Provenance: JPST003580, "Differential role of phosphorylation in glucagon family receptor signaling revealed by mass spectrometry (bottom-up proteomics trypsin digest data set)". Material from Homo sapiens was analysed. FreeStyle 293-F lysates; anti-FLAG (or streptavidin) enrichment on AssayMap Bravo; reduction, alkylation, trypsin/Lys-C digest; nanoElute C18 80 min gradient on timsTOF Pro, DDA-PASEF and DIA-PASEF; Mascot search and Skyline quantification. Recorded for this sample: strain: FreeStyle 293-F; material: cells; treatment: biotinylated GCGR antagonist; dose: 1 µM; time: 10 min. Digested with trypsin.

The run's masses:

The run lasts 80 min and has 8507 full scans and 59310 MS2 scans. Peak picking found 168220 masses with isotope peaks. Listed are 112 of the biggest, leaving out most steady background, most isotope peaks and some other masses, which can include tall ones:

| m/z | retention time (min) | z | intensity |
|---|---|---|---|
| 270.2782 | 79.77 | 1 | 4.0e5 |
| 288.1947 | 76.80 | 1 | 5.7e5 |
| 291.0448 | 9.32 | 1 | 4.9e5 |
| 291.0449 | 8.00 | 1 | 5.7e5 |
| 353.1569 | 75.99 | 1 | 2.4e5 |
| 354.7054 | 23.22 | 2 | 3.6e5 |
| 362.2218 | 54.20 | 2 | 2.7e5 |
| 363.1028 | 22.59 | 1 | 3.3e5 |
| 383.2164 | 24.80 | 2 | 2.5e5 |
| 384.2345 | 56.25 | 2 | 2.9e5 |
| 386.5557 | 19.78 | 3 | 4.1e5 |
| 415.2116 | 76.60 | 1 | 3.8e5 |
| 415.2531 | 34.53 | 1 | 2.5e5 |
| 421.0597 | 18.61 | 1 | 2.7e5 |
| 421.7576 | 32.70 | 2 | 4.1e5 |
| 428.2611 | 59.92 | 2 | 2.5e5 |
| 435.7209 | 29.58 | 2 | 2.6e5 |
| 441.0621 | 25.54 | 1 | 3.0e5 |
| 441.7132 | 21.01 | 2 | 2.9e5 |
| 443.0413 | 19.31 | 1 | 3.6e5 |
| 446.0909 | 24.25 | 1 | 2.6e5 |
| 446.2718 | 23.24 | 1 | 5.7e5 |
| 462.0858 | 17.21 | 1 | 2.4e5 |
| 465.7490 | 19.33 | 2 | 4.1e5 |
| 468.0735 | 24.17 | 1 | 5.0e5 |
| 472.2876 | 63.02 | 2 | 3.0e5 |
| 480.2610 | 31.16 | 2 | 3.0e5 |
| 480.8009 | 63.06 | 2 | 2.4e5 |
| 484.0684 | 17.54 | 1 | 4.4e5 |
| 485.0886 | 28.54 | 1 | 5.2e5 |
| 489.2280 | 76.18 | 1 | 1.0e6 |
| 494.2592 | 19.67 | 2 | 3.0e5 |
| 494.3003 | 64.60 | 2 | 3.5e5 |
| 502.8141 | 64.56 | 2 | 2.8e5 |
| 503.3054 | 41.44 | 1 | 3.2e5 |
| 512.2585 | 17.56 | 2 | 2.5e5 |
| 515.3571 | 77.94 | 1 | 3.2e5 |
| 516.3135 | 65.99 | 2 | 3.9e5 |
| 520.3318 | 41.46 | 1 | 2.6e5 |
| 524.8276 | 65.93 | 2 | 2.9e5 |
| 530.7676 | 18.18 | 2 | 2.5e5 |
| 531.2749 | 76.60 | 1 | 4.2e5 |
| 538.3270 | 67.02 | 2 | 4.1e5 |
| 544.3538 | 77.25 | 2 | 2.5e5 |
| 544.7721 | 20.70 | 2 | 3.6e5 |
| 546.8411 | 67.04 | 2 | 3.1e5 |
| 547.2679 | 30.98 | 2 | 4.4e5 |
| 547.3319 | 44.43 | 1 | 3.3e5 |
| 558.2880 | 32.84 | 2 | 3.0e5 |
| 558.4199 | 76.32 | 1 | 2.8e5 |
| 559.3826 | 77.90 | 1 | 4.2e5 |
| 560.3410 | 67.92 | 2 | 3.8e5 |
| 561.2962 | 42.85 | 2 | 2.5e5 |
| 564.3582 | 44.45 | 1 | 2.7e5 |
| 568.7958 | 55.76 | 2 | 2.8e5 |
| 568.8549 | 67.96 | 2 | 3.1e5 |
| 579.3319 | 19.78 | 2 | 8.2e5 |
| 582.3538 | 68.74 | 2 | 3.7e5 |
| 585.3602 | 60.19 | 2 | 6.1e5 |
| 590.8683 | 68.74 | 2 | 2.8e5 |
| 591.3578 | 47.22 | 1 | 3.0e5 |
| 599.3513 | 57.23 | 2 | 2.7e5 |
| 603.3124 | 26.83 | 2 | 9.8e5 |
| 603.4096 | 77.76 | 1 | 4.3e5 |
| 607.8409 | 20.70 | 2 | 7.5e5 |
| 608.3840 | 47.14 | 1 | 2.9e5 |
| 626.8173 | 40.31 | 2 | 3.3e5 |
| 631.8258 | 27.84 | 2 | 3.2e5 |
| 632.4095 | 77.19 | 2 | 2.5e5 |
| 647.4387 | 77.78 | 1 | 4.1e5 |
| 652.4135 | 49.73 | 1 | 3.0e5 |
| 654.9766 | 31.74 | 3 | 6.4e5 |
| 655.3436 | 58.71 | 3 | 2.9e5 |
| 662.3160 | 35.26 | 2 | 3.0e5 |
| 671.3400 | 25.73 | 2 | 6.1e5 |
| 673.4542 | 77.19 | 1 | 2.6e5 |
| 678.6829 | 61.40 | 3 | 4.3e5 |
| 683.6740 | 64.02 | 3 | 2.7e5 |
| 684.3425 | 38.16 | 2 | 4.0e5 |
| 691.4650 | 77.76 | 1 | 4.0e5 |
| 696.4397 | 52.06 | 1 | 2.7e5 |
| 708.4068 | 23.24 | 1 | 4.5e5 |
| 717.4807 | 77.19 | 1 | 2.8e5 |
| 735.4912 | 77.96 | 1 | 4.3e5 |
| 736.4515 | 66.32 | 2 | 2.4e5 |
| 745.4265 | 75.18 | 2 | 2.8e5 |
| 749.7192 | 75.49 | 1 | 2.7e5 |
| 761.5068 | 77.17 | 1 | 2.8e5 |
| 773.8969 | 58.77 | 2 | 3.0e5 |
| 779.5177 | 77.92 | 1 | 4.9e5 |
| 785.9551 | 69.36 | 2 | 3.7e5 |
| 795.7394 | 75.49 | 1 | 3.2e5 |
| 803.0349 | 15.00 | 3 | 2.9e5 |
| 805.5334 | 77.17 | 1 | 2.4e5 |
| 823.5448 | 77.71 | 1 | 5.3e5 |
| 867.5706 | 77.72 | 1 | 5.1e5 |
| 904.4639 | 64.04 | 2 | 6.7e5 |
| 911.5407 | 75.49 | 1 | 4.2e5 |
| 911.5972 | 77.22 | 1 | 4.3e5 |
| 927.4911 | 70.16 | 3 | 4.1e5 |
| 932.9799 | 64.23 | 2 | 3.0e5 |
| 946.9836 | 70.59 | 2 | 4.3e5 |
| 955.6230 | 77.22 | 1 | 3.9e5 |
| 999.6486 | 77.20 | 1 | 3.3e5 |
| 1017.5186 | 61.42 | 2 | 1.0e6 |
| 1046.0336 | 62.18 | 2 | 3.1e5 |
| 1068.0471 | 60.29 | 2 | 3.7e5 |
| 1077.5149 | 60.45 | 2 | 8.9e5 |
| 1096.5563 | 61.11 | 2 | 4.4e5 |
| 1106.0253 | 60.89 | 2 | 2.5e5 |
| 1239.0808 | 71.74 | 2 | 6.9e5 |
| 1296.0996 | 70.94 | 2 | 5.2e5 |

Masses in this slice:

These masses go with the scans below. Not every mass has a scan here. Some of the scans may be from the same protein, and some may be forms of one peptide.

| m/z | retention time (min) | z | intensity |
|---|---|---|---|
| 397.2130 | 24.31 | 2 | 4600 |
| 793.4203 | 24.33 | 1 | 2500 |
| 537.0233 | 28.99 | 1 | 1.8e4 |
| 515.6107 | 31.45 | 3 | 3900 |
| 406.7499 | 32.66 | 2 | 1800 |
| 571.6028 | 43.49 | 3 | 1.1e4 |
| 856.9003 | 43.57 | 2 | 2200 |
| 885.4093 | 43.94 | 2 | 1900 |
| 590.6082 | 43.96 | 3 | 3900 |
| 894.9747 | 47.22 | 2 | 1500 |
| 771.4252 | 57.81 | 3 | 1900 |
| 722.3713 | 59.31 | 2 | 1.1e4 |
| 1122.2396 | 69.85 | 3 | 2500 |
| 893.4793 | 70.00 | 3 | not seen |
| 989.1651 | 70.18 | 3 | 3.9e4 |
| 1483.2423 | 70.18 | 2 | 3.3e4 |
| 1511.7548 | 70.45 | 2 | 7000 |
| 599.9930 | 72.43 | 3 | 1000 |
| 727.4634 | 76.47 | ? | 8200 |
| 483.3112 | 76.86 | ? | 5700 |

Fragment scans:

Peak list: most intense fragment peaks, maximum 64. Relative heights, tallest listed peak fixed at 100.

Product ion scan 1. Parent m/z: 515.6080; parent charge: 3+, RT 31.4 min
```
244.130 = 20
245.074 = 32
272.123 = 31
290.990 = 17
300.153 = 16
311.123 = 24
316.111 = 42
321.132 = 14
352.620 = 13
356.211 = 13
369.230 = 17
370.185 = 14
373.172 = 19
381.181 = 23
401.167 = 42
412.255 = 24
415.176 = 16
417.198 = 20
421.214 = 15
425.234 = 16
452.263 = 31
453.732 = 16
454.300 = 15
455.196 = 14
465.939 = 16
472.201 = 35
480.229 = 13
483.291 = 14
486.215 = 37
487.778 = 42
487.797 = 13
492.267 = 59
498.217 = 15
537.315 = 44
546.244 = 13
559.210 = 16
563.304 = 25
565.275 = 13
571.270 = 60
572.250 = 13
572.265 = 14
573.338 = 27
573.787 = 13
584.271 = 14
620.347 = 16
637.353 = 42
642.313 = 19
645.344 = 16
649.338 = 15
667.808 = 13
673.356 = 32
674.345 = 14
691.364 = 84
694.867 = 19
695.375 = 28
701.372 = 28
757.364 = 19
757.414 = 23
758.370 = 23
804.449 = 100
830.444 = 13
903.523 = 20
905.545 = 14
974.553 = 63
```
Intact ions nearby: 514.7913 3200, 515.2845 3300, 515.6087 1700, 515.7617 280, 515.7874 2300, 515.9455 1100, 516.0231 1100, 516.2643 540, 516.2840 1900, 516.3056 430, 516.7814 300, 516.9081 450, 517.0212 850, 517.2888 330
Marked peaks:
ion	m/z
y4	492.267
y5 +A	563.304
y6 +Q	691.364
y7 +L	804.449
y8 +V	903.523
y8 2+	452.263
y9 +A	974.553
y9 2+	487.778
y10 2+ +V	537.315
y12 2+ +EA	637.353
y13 2+ +D	694.867
b2 +(cam)-VD	272.123
b3 +E	401.167
b4 +A	472.201
b5 +V	571.270
b6 +A	642.313
a2	244.130
a3	373.172
internal EAV	300.153
internal AVLQ	412.255
internal AHHA	417.198
Candidate: (cam)-VDEAVAVLQAHHAK
Match confidence: very likely, 90%
Also possible: none in contention

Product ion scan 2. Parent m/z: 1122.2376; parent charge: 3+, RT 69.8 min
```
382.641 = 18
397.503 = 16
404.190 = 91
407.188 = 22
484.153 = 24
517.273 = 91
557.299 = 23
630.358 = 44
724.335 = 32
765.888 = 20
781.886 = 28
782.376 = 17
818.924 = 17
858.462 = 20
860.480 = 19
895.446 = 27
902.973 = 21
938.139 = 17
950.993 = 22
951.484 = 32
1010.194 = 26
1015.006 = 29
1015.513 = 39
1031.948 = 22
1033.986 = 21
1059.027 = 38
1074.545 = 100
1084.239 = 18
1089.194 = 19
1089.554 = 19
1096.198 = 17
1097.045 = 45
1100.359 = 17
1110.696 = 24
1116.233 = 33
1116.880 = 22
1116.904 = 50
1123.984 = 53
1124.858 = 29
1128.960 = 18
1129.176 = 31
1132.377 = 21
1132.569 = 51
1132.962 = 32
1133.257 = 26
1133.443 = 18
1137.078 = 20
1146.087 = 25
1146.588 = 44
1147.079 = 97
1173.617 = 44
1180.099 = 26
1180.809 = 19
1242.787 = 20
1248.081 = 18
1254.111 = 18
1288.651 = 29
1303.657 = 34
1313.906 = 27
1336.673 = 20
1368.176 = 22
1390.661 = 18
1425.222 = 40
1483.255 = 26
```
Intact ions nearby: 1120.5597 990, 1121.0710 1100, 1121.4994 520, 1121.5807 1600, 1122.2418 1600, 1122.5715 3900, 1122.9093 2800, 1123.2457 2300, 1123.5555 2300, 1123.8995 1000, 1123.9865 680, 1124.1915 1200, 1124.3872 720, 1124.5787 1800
Marked peaks:
ion	m/z
y3 +NDR	404.190
y4 +I	517.273
y5 +I	630.358
y7 +VE	858.462
y9 +SE	1074.545
y10 +V	1173.617
y11 +Y	1336.673
y15 2+	902.973
b14 2+	724.335
b18 2+	950.993
b19 2+ +Q	1015.006
b21 2+ +YV	1146.087
b23 2+ +SE	1254.111
b24 2+ +V	1303.657
b25 2+ +E	1368.176
b21-H2O 2+	1137.078
precursor-H2O 3+	1116.233
b19 2+ iso1	1015.513
b21 2+ iso1	1146.588
b21 2+ iso2	1147.079
Candidate: C(cam)PSSSGKPN(-nh3)HADILLINLQYVSEVEIINDR
Match confidence: long shot, 30%
Also possible: something unlisted (likely, 70%)

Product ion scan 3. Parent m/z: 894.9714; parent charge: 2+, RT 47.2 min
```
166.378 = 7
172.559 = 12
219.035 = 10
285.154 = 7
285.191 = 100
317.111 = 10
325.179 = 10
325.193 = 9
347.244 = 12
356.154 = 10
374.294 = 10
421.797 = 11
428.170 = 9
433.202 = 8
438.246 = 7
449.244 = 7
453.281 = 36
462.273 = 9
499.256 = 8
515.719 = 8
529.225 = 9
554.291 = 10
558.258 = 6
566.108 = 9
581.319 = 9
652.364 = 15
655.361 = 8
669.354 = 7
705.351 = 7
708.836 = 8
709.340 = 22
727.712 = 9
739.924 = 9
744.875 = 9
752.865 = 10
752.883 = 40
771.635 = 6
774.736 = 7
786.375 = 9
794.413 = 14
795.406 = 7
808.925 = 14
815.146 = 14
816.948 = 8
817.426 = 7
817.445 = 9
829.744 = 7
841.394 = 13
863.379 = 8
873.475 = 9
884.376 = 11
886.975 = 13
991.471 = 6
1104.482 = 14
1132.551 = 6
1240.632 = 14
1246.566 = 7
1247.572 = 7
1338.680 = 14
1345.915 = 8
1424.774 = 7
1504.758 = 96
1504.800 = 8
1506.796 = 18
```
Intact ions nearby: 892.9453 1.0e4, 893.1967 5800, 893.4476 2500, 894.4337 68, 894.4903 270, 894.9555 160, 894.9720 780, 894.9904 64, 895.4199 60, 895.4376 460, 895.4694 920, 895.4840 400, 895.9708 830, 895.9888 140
Marked peaks: -
Candidate: no reliable match

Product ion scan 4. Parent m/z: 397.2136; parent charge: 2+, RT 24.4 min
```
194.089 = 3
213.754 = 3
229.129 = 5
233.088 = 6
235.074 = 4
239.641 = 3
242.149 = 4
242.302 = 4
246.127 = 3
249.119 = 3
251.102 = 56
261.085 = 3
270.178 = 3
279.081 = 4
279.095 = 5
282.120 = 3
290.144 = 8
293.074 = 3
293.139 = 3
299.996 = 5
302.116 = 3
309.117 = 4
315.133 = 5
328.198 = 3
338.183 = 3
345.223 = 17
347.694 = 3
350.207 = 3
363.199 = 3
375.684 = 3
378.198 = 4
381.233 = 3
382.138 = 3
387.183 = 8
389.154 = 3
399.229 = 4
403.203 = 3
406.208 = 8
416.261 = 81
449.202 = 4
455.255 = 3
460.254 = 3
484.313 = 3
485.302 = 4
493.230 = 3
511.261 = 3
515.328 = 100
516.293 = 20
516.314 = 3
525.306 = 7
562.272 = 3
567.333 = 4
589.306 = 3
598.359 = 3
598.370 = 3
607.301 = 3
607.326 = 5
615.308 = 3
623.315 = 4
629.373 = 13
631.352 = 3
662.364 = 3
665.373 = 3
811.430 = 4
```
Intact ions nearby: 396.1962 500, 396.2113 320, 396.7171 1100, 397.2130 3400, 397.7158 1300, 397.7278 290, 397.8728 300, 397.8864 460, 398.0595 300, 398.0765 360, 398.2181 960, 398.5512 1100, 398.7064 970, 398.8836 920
Marked peaks:
ion	m/z
y3 +VAR	345.223
y4 +A	416.261
y5 +V	515.328
b2 +DY	279.095
b4 +VA	449.202
y2-NH3	229.129
y3-NH3	328.198
y4-NH3	399.229
b2-H2O	261.085
a2	251.102
internal AVA	242.149
internal VAV	270.178
Candidate: DYVAVAR
Match confidence: very likely, 90%
Also possible: none in contention

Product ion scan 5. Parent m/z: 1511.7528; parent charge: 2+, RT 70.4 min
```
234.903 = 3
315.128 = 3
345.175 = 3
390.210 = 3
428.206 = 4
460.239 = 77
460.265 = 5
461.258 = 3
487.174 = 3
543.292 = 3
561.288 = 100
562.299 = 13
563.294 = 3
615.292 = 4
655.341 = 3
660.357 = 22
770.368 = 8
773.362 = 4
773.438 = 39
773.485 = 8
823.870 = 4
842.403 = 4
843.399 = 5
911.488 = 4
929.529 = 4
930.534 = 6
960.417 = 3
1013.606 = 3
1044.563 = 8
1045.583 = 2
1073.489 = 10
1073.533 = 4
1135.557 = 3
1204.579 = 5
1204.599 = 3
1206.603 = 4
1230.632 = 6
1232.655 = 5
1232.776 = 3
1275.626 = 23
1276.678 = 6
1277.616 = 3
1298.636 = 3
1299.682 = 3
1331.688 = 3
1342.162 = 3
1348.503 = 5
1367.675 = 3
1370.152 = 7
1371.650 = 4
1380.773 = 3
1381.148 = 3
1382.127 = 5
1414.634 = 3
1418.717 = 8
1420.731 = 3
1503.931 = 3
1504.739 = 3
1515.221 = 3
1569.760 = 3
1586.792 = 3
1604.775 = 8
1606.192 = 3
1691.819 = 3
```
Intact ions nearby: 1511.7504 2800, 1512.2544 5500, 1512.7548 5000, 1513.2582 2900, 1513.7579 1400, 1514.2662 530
Marked peaks:
ion	m/z
y4	460.239
y5 +T	561.288
y6 +V	660.357
y7 +I	773.438
y9 +GV	929.529
y10 +D	1044.563
y11 +W	1230.632
y12 +T	1331.688
y13 +S	1418.717
y24 2+	1277.616
y26 2+ +GQ	1370.152
b6	655.341
b7 +D	770.368
b11	1204.579
b12 +A	1275.626
b15 +SEI	1604.775
b16 +S	1691.819
y3-H2O	345.175
b10-H2O	1073.489
b15-H2O	1586.792
internal GQE	315.128
Candidate: (cam)-ILGQEGDASYLASEISTWDGVIVTPSEK
Match confidence: likely, 70%
Also possible: something unlisted (long shot, 30%)

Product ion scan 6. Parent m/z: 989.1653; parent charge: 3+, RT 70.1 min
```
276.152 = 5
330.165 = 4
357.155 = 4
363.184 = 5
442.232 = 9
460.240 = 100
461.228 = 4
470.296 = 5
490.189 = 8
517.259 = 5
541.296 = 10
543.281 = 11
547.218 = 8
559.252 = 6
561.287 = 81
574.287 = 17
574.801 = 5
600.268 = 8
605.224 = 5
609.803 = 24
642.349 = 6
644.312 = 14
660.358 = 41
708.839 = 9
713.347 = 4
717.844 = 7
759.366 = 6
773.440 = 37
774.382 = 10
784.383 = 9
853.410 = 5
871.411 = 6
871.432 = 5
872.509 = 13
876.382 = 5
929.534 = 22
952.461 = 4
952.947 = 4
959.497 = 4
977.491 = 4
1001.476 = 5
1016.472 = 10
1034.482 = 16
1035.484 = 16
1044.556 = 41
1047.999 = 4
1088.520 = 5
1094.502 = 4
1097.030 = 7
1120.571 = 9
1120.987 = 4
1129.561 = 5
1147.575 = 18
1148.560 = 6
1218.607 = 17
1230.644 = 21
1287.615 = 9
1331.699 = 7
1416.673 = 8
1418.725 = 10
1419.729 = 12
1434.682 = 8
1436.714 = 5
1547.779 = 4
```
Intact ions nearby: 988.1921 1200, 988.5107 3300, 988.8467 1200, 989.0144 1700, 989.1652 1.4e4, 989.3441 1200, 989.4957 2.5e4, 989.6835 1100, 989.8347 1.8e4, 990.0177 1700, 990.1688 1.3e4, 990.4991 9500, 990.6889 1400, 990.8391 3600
Marked peaks:
ion	m/z
y2 +EK	276.152
y3 +S	363.184
y4 +P	460.240
y5 +T	561.287
y6 +V	660.358
y7 +I	773.440
y8 +V	872.509
y9 +G	929.534
y10 +D	1044.556
y11 +W	1230.644
y12 +T	1331.699
y13 +S	1418.725
b5	541.296
b7 +GD	713.347
b8 +A	784.383
b9 +S	871.411
b10 +Y	1034.482
b11 +L	1147.575
b12 +A	1218.607
b14 +SE	1434.682
b15 +I	1547.779
y4-H2O	442.232
y5-H2O	543.281
y6-H2O	642.349
b9-H2O	853.410
b10-H2O	1016.472
b11-H2O	1129.561
b13-H2O	1287.615
b14-H2O	1416.673
internal SEI	330.165
b10 iso1	1035.484
y13 iso1	1419.729
Candidate: ILGQEGDASYLASEISTWDGVIVTPSEK
Match confidence: near certain, 99%
Also possible: none in contention

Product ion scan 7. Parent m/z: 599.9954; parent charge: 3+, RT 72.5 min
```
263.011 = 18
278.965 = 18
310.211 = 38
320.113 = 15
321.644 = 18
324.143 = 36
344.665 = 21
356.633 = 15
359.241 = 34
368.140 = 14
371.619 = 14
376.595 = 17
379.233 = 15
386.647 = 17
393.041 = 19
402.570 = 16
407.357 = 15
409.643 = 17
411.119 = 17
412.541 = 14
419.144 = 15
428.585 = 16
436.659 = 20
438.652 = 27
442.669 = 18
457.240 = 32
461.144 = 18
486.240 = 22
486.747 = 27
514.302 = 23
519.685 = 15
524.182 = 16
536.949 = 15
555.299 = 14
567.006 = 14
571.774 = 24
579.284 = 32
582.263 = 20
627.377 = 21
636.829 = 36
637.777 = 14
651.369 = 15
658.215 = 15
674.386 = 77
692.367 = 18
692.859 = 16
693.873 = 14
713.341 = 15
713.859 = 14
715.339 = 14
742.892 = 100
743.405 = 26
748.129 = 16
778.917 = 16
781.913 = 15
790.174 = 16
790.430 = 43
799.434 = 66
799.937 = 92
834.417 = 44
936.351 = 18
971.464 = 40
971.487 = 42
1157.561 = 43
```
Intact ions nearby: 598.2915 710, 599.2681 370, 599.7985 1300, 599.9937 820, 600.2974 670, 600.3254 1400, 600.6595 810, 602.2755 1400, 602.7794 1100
Marked peaks:
ion	m/z
y3 +ALR	359.241
y6 +SLD	674.386
y7 +C(cam)	834.417
y8 2+ +H	486.240
y9 +W	1157.561
y9 2+	579.284
y11 2+ +LL	692.367
y12 2+ +T	742.892
y13 2+ +L	799.434
y4-NH3	457.240
y13-H2O 2+	790.430
internal TLLW	514.302
y13 2+ iso1	799.937
Candidate: SLLTLLWHC(cam)SLDALR
Match confidence: near certain, 99%
Also possible: none in contention

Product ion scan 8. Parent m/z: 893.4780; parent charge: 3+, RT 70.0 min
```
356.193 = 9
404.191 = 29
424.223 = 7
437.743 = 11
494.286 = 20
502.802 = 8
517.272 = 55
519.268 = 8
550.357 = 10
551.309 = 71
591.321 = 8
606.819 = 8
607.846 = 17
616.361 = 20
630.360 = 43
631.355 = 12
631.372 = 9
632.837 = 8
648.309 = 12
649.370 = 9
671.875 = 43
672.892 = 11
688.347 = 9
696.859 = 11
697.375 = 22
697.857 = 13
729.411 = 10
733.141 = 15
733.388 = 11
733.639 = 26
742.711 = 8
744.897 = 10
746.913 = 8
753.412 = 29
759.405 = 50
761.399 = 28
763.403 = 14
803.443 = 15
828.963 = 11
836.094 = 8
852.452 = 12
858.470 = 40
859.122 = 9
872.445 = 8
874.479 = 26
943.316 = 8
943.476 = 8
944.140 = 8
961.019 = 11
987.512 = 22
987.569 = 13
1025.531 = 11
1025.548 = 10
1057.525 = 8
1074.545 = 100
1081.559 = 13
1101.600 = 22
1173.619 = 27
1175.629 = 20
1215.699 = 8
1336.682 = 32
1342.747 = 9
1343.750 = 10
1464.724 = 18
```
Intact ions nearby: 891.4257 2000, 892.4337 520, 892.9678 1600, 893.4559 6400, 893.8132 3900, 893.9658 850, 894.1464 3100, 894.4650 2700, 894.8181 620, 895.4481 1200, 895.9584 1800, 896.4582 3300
Marked peaks:
ion	m/z
y3 +NDR	404.191
y4 +I	517.272
y5 +I	630.360
y6 +E	759.405
y7 +V	858.470
y8 +E	987.512
y9 +S	1074.545
y10 +V	1173.619
y11 +Y	1336.682
y12 +Q	1464.724
b6	648.309
b7 +L	761.399
b8 +L	874.479
b8 2+	437.743
b9 +I	987.569
b9 2+	494.286
b10 +N	1101.600
b10 2+	551.309
b11 2+ +L	607.846
b12 +Q	1342.747
b12 2+	671.875
b13 2+ +Y	753.412
b19 2+	1081.559
y9-NH3	1057.525
b13-NH3 2+	744.897
internal NLQ	356.193
b12 iso1	1343.750
Candidate: PNHADILLINLQYVSEVEIINDR
Match confidence: near certain, 99%
Also possible: none in contention

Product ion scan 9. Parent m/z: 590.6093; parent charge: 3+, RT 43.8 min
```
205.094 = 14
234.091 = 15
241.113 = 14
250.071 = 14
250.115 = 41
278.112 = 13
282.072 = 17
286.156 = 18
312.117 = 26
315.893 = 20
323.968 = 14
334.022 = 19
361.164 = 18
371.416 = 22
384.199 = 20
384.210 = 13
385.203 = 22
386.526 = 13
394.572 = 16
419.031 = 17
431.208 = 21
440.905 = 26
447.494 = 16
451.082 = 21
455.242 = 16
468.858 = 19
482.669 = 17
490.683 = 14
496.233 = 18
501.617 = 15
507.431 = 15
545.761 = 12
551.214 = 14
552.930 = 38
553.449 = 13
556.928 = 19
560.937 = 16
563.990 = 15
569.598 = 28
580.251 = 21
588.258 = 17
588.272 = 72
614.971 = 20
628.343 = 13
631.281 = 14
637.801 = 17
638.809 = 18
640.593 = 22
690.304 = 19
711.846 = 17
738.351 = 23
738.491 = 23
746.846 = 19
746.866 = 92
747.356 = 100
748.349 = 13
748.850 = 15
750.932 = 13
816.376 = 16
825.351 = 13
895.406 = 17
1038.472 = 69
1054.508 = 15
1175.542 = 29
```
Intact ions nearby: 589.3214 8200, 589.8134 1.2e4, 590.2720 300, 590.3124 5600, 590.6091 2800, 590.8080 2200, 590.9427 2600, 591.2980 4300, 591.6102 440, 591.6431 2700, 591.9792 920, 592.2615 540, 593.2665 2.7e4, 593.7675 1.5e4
Marked peaks: -
Candidate: none found

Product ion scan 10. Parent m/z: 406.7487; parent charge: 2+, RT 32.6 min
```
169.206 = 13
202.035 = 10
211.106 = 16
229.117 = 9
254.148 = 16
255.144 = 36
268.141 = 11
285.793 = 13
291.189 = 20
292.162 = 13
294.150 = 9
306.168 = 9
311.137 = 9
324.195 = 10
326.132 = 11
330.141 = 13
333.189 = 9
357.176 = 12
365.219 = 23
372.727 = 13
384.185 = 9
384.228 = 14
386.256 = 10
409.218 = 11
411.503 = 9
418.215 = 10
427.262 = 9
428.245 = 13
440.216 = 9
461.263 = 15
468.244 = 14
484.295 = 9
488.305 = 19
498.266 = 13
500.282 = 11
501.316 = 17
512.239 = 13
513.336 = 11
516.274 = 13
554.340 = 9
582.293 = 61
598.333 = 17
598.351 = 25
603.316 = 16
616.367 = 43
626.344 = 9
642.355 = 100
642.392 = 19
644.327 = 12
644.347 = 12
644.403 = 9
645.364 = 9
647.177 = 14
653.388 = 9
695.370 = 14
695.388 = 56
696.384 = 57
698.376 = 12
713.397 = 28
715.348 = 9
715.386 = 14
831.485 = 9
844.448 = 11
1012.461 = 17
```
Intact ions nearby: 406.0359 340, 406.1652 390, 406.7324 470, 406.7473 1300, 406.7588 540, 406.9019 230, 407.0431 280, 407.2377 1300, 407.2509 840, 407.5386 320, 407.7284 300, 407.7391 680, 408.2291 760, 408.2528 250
Marked peaks: -
Candidate: no confident match

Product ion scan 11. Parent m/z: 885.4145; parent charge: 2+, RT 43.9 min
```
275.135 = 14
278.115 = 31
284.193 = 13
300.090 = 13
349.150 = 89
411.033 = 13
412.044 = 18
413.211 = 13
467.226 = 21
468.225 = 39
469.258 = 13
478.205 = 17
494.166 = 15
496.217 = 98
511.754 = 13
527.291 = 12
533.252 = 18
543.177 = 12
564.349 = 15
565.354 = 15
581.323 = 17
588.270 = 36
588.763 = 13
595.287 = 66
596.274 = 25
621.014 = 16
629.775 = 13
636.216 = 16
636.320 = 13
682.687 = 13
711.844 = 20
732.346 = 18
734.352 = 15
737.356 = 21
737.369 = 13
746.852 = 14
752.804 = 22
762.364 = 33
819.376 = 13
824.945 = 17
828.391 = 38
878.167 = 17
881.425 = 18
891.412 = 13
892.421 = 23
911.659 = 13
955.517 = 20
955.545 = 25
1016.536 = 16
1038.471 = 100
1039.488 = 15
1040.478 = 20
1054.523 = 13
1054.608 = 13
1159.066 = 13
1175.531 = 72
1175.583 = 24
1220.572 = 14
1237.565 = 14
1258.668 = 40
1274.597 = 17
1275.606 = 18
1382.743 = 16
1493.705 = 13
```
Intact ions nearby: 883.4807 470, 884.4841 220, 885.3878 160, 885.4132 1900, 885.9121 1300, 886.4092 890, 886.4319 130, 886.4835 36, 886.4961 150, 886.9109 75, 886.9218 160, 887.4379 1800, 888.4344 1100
Marked peaks:
ion	m/z
y5	533.252
y7 +TQ	762.364
y8 +E	891.412
y9 +F	1038.471
y10 +H	1175.531
y10 2+	588.270
y11 +V	1274.597
y13 2+ +AF	746.852
y14 2+ +Y	828.391
b2 +(cam)-GY	278.115
b3 +A	349.150
b4 +F	496.217
b5 +V	595.287
b6 +H	732.346
b10	1237.565
y14-H2O 2+	819.376
b4-H2O	478.205
a4	468.225
y11 iso1	1275.606
Candidate: (cam)-GYAFVHFETQEAADK
Match confidence: very likely, 90%
Also possible: none in contention

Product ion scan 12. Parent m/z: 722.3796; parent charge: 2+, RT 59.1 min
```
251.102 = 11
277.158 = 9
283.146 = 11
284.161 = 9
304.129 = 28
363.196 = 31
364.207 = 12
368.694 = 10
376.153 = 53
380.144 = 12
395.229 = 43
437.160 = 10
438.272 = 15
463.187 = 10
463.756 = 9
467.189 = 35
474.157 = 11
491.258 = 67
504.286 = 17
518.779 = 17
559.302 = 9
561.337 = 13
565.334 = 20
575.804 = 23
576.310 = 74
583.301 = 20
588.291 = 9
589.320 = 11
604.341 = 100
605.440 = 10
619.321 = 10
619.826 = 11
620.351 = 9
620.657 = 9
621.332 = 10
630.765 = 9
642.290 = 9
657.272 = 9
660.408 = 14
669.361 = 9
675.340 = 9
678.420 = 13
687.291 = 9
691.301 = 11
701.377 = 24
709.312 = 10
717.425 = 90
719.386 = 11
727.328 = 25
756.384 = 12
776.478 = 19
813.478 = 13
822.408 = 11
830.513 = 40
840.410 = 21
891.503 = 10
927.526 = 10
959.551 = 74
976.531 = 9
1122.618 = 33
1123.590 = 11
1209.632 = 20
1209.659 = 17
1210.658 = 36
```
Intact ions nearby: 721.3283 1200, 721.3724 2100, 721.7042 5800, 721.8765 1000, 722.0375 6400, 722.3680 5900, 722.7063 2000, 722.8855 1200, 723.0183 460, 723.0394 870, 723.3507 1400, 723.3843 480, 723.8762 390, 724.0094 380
Marked peaks:
ion	m/z
y3 +STR	363.196
y4 +Q	491.258
y5 +L	604.341
y6 +I	717.425
y7 +L	830.513
y8 +E	959.551
y9 +Y	1122.618
y10 +S	1209.659
b6	727.328
b7 +I	840.410
y7-NH3	813.478
b3-H2O	304.129
b4-H2O	467.189
b6-H2O	709.312
b7-H2O	822.408
internal SY	251.102
internal SYE	380.144
Candidate: SFSYELILQSTR
Match confidence: near certain, 99%
Also possible: none in contention

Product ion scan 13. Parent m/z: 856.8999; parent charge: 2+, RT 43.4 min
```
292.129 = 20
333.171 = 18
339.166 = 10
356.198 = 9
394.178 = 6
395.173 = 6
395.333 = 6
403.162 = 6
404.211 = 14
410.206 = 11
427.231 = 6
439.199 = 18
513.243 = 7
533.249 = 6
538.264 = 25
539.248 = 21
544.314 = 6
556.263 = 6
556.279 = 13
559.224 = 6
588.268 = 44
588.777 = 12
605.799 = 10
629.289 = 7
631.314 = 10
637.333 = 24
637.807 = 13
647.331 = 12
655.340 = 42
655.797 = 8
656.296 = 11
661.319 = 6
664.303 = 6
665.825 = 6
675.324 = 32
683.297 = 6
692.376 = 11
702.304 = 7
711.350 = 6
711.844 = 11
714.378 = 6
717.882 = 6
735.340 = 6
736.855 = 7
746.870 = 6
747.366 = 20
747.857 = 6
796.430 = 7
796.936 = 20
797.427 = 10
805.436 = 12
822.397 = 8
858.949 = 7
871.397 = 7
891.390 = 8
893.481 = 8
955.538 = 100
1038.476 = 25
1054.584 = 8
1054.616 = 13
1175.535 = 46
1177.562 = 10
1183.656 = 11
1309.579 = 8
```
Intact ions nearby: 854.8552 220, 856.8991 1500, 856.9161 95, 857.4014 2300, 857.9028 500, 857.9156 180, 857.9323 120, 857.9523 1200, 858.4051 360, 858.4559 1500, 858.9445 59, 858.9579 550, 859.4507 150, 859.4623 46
Relative to scan 11, this peptide measures about 57.03 Da lighter. Recurring here: scan 11's y5, y9, y10, y10 2+ and y13 2+. Moved by the same mass: that scan's b3 to 292.129, b4 to 439.199, b5 to 538.264, b6 to 675.324.
Marked peaks:
ion	m/z
y3 +ADK	333.171
y4 +A	404.211
y5 +E	533.249
y6 +Q	661.319
y8 +ET	891.390
y9 +F	1038.476
y10 +H	1175.535
y10 2+	588.268
y11 2+ +V	637.807
y12 2+ +F	711.350
y13 2+ +A	746.870
b3 +GYA	292.129
b4 +F	439.199
b5 +V	538.264
b6 +H	675.324
b7 +F	822.397
b11	1309.579
y11-NH3 2+	629.289
a6	647.331
internal VHFE	513.243
Candidate: GYAFVHFETQEAADK
Match confidence: near certain, 99%
Also possible: none in contention

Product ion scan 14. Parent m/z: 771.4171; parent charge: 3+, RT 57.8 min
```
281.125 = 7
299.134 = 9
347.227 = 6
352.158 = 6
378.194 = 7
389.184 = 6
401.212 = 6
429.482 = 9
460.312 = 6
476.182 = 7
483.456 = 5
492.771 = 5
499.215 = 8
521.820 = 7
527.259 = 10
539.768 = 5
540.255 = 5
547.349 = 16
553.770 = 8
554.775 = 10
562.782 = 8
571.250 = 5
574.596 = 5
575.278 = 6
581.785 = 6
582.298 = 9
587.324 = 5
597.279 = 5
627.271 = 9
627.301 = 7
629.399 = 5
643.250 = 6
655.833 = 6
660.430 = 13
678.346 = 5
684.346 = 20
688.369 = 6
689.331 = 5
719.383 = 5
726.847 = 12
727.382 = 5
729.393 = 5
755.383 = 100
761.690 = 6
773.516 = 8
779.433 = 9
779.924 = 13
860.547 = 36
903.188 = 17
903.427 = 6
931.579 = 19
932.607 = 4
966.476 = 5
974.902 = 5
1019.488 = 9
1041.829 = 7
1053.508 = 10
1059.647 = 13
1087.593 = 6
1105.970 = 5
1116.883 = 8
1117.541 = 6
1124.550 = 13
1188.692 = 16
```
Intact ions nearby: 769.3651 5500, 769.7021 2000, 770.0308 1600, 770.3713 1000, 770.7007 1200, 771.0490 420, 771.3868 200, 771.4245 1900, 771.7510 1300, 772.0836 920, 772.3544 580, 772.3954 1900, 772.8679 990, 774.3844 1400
Marked peaks:
ion	m/z
y3 +VTK	347.227
y4 +L	460.312
y5 +S	547.349
y6 +L	660.430
y7 +I	773.516
y8 +S	860.547
y9 +A	931.579
y10 +Q	1059.647
y11 +E	1188.692
y15 2+	779.433
b4	571.250
b5 +L	684.346
b6 +A	755.383
b6 2+	378.194
b8 +PN	966.476
b9 +S	1053.508
b9 2+	527.259
b10 +A	1124.550
b10 2+	562.782
b11 2+ +E	627.301
b13 2+ +QA	726.847
y10-NH3 2+	521.820
b10-H2O 2+	553.770
a6	727.382
internal PNS-H2O	281.125
internal PNS	299.134
internal PNSAE	499.215
internal PNSAEQ	627.271
Candidate: (cam)-RNQDLAPNSAEQASILSLVTK
Match confidence: toss-up, 50%
Also possible: RNQD(cam)LAPNSAEQASILSLVTK (long shot, 10%); something unlisted (toss-up, 40%)
These differ only in where the modification sits.

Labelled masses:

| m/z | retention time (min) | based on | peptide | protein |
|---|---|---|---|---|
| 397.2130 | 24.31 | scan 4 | DYVAVAR | PRKDC |
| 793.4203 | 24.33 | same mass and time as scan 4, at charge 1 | DYVAVAR | PRKDC |
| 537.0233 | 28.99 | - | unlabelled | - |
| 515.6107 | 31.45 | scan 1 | (cam)-VDEAVAVLQAHHAK | PABPC4 |
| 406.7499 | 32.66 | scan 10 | unlabelled | - |
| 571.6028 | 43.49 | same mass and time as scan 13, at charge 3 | GYAFVHFETQEAADK | PABPC4 |
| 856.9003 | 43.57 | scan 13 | GYAFVHFETQEAADK | PABPC4 |
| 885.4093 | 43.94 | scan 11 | (cam)-GYAFVHFETQEAADK | PABPC4 |
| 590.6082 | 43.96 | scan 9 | unlabelled | - |
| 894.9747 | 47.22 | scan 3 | unlabelled | - |
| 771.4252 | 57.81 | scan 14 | (cam)-RNQDLAPNSAEQASILSLVTK (uncertain) | ILF2, if the peptide is right |
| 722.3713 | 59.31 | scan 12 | SFSYELILQSTR | PRKDC |
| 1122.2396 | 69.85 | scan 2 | C(cam)PSSSGKPN(-nh3)HADILLINLQYVSEVEIINDR (only a guess) | LSM12, if the peptide is right |
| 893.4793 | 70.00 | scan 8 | PNHADILLINLQYVSEVEIINDR | LSM12 |
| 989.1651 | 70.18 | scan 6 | ILGQEGDASYLASEISTWDGVIVTPSEK | ILF2 |
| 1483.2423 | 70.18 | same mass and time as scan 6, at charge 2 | ILGQEGDASYLASEISTWDGVIVTPSEK | ILF2 |
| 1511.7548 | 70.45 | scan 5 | (cam)-ILGQEGDASYLASEISTWDGVIVTPSEK (uncertain) | ILF2, if the peptide is right |
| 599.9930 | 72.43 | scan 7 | SLLTLLWHC(cam)SLDALR | PRKDC |
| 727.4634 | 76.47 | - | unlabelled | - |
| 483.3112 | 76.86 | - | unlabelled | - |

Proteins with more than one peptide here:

- Scans 1, 11 and 13: 2 peptides of Polyadenylate-binding protein 4 (PABPC4, Q13310). These scans cover residues 139-153 and 616-629 of its 644 residues.
- Scans 4, 7 and 12: 3 peptides of DNA-dependent protein kinase catalytic subunit (PRKDC, P78527). These scans cover residues 648-659, 1823-1837 and 4076-4082 of its 4128 residues.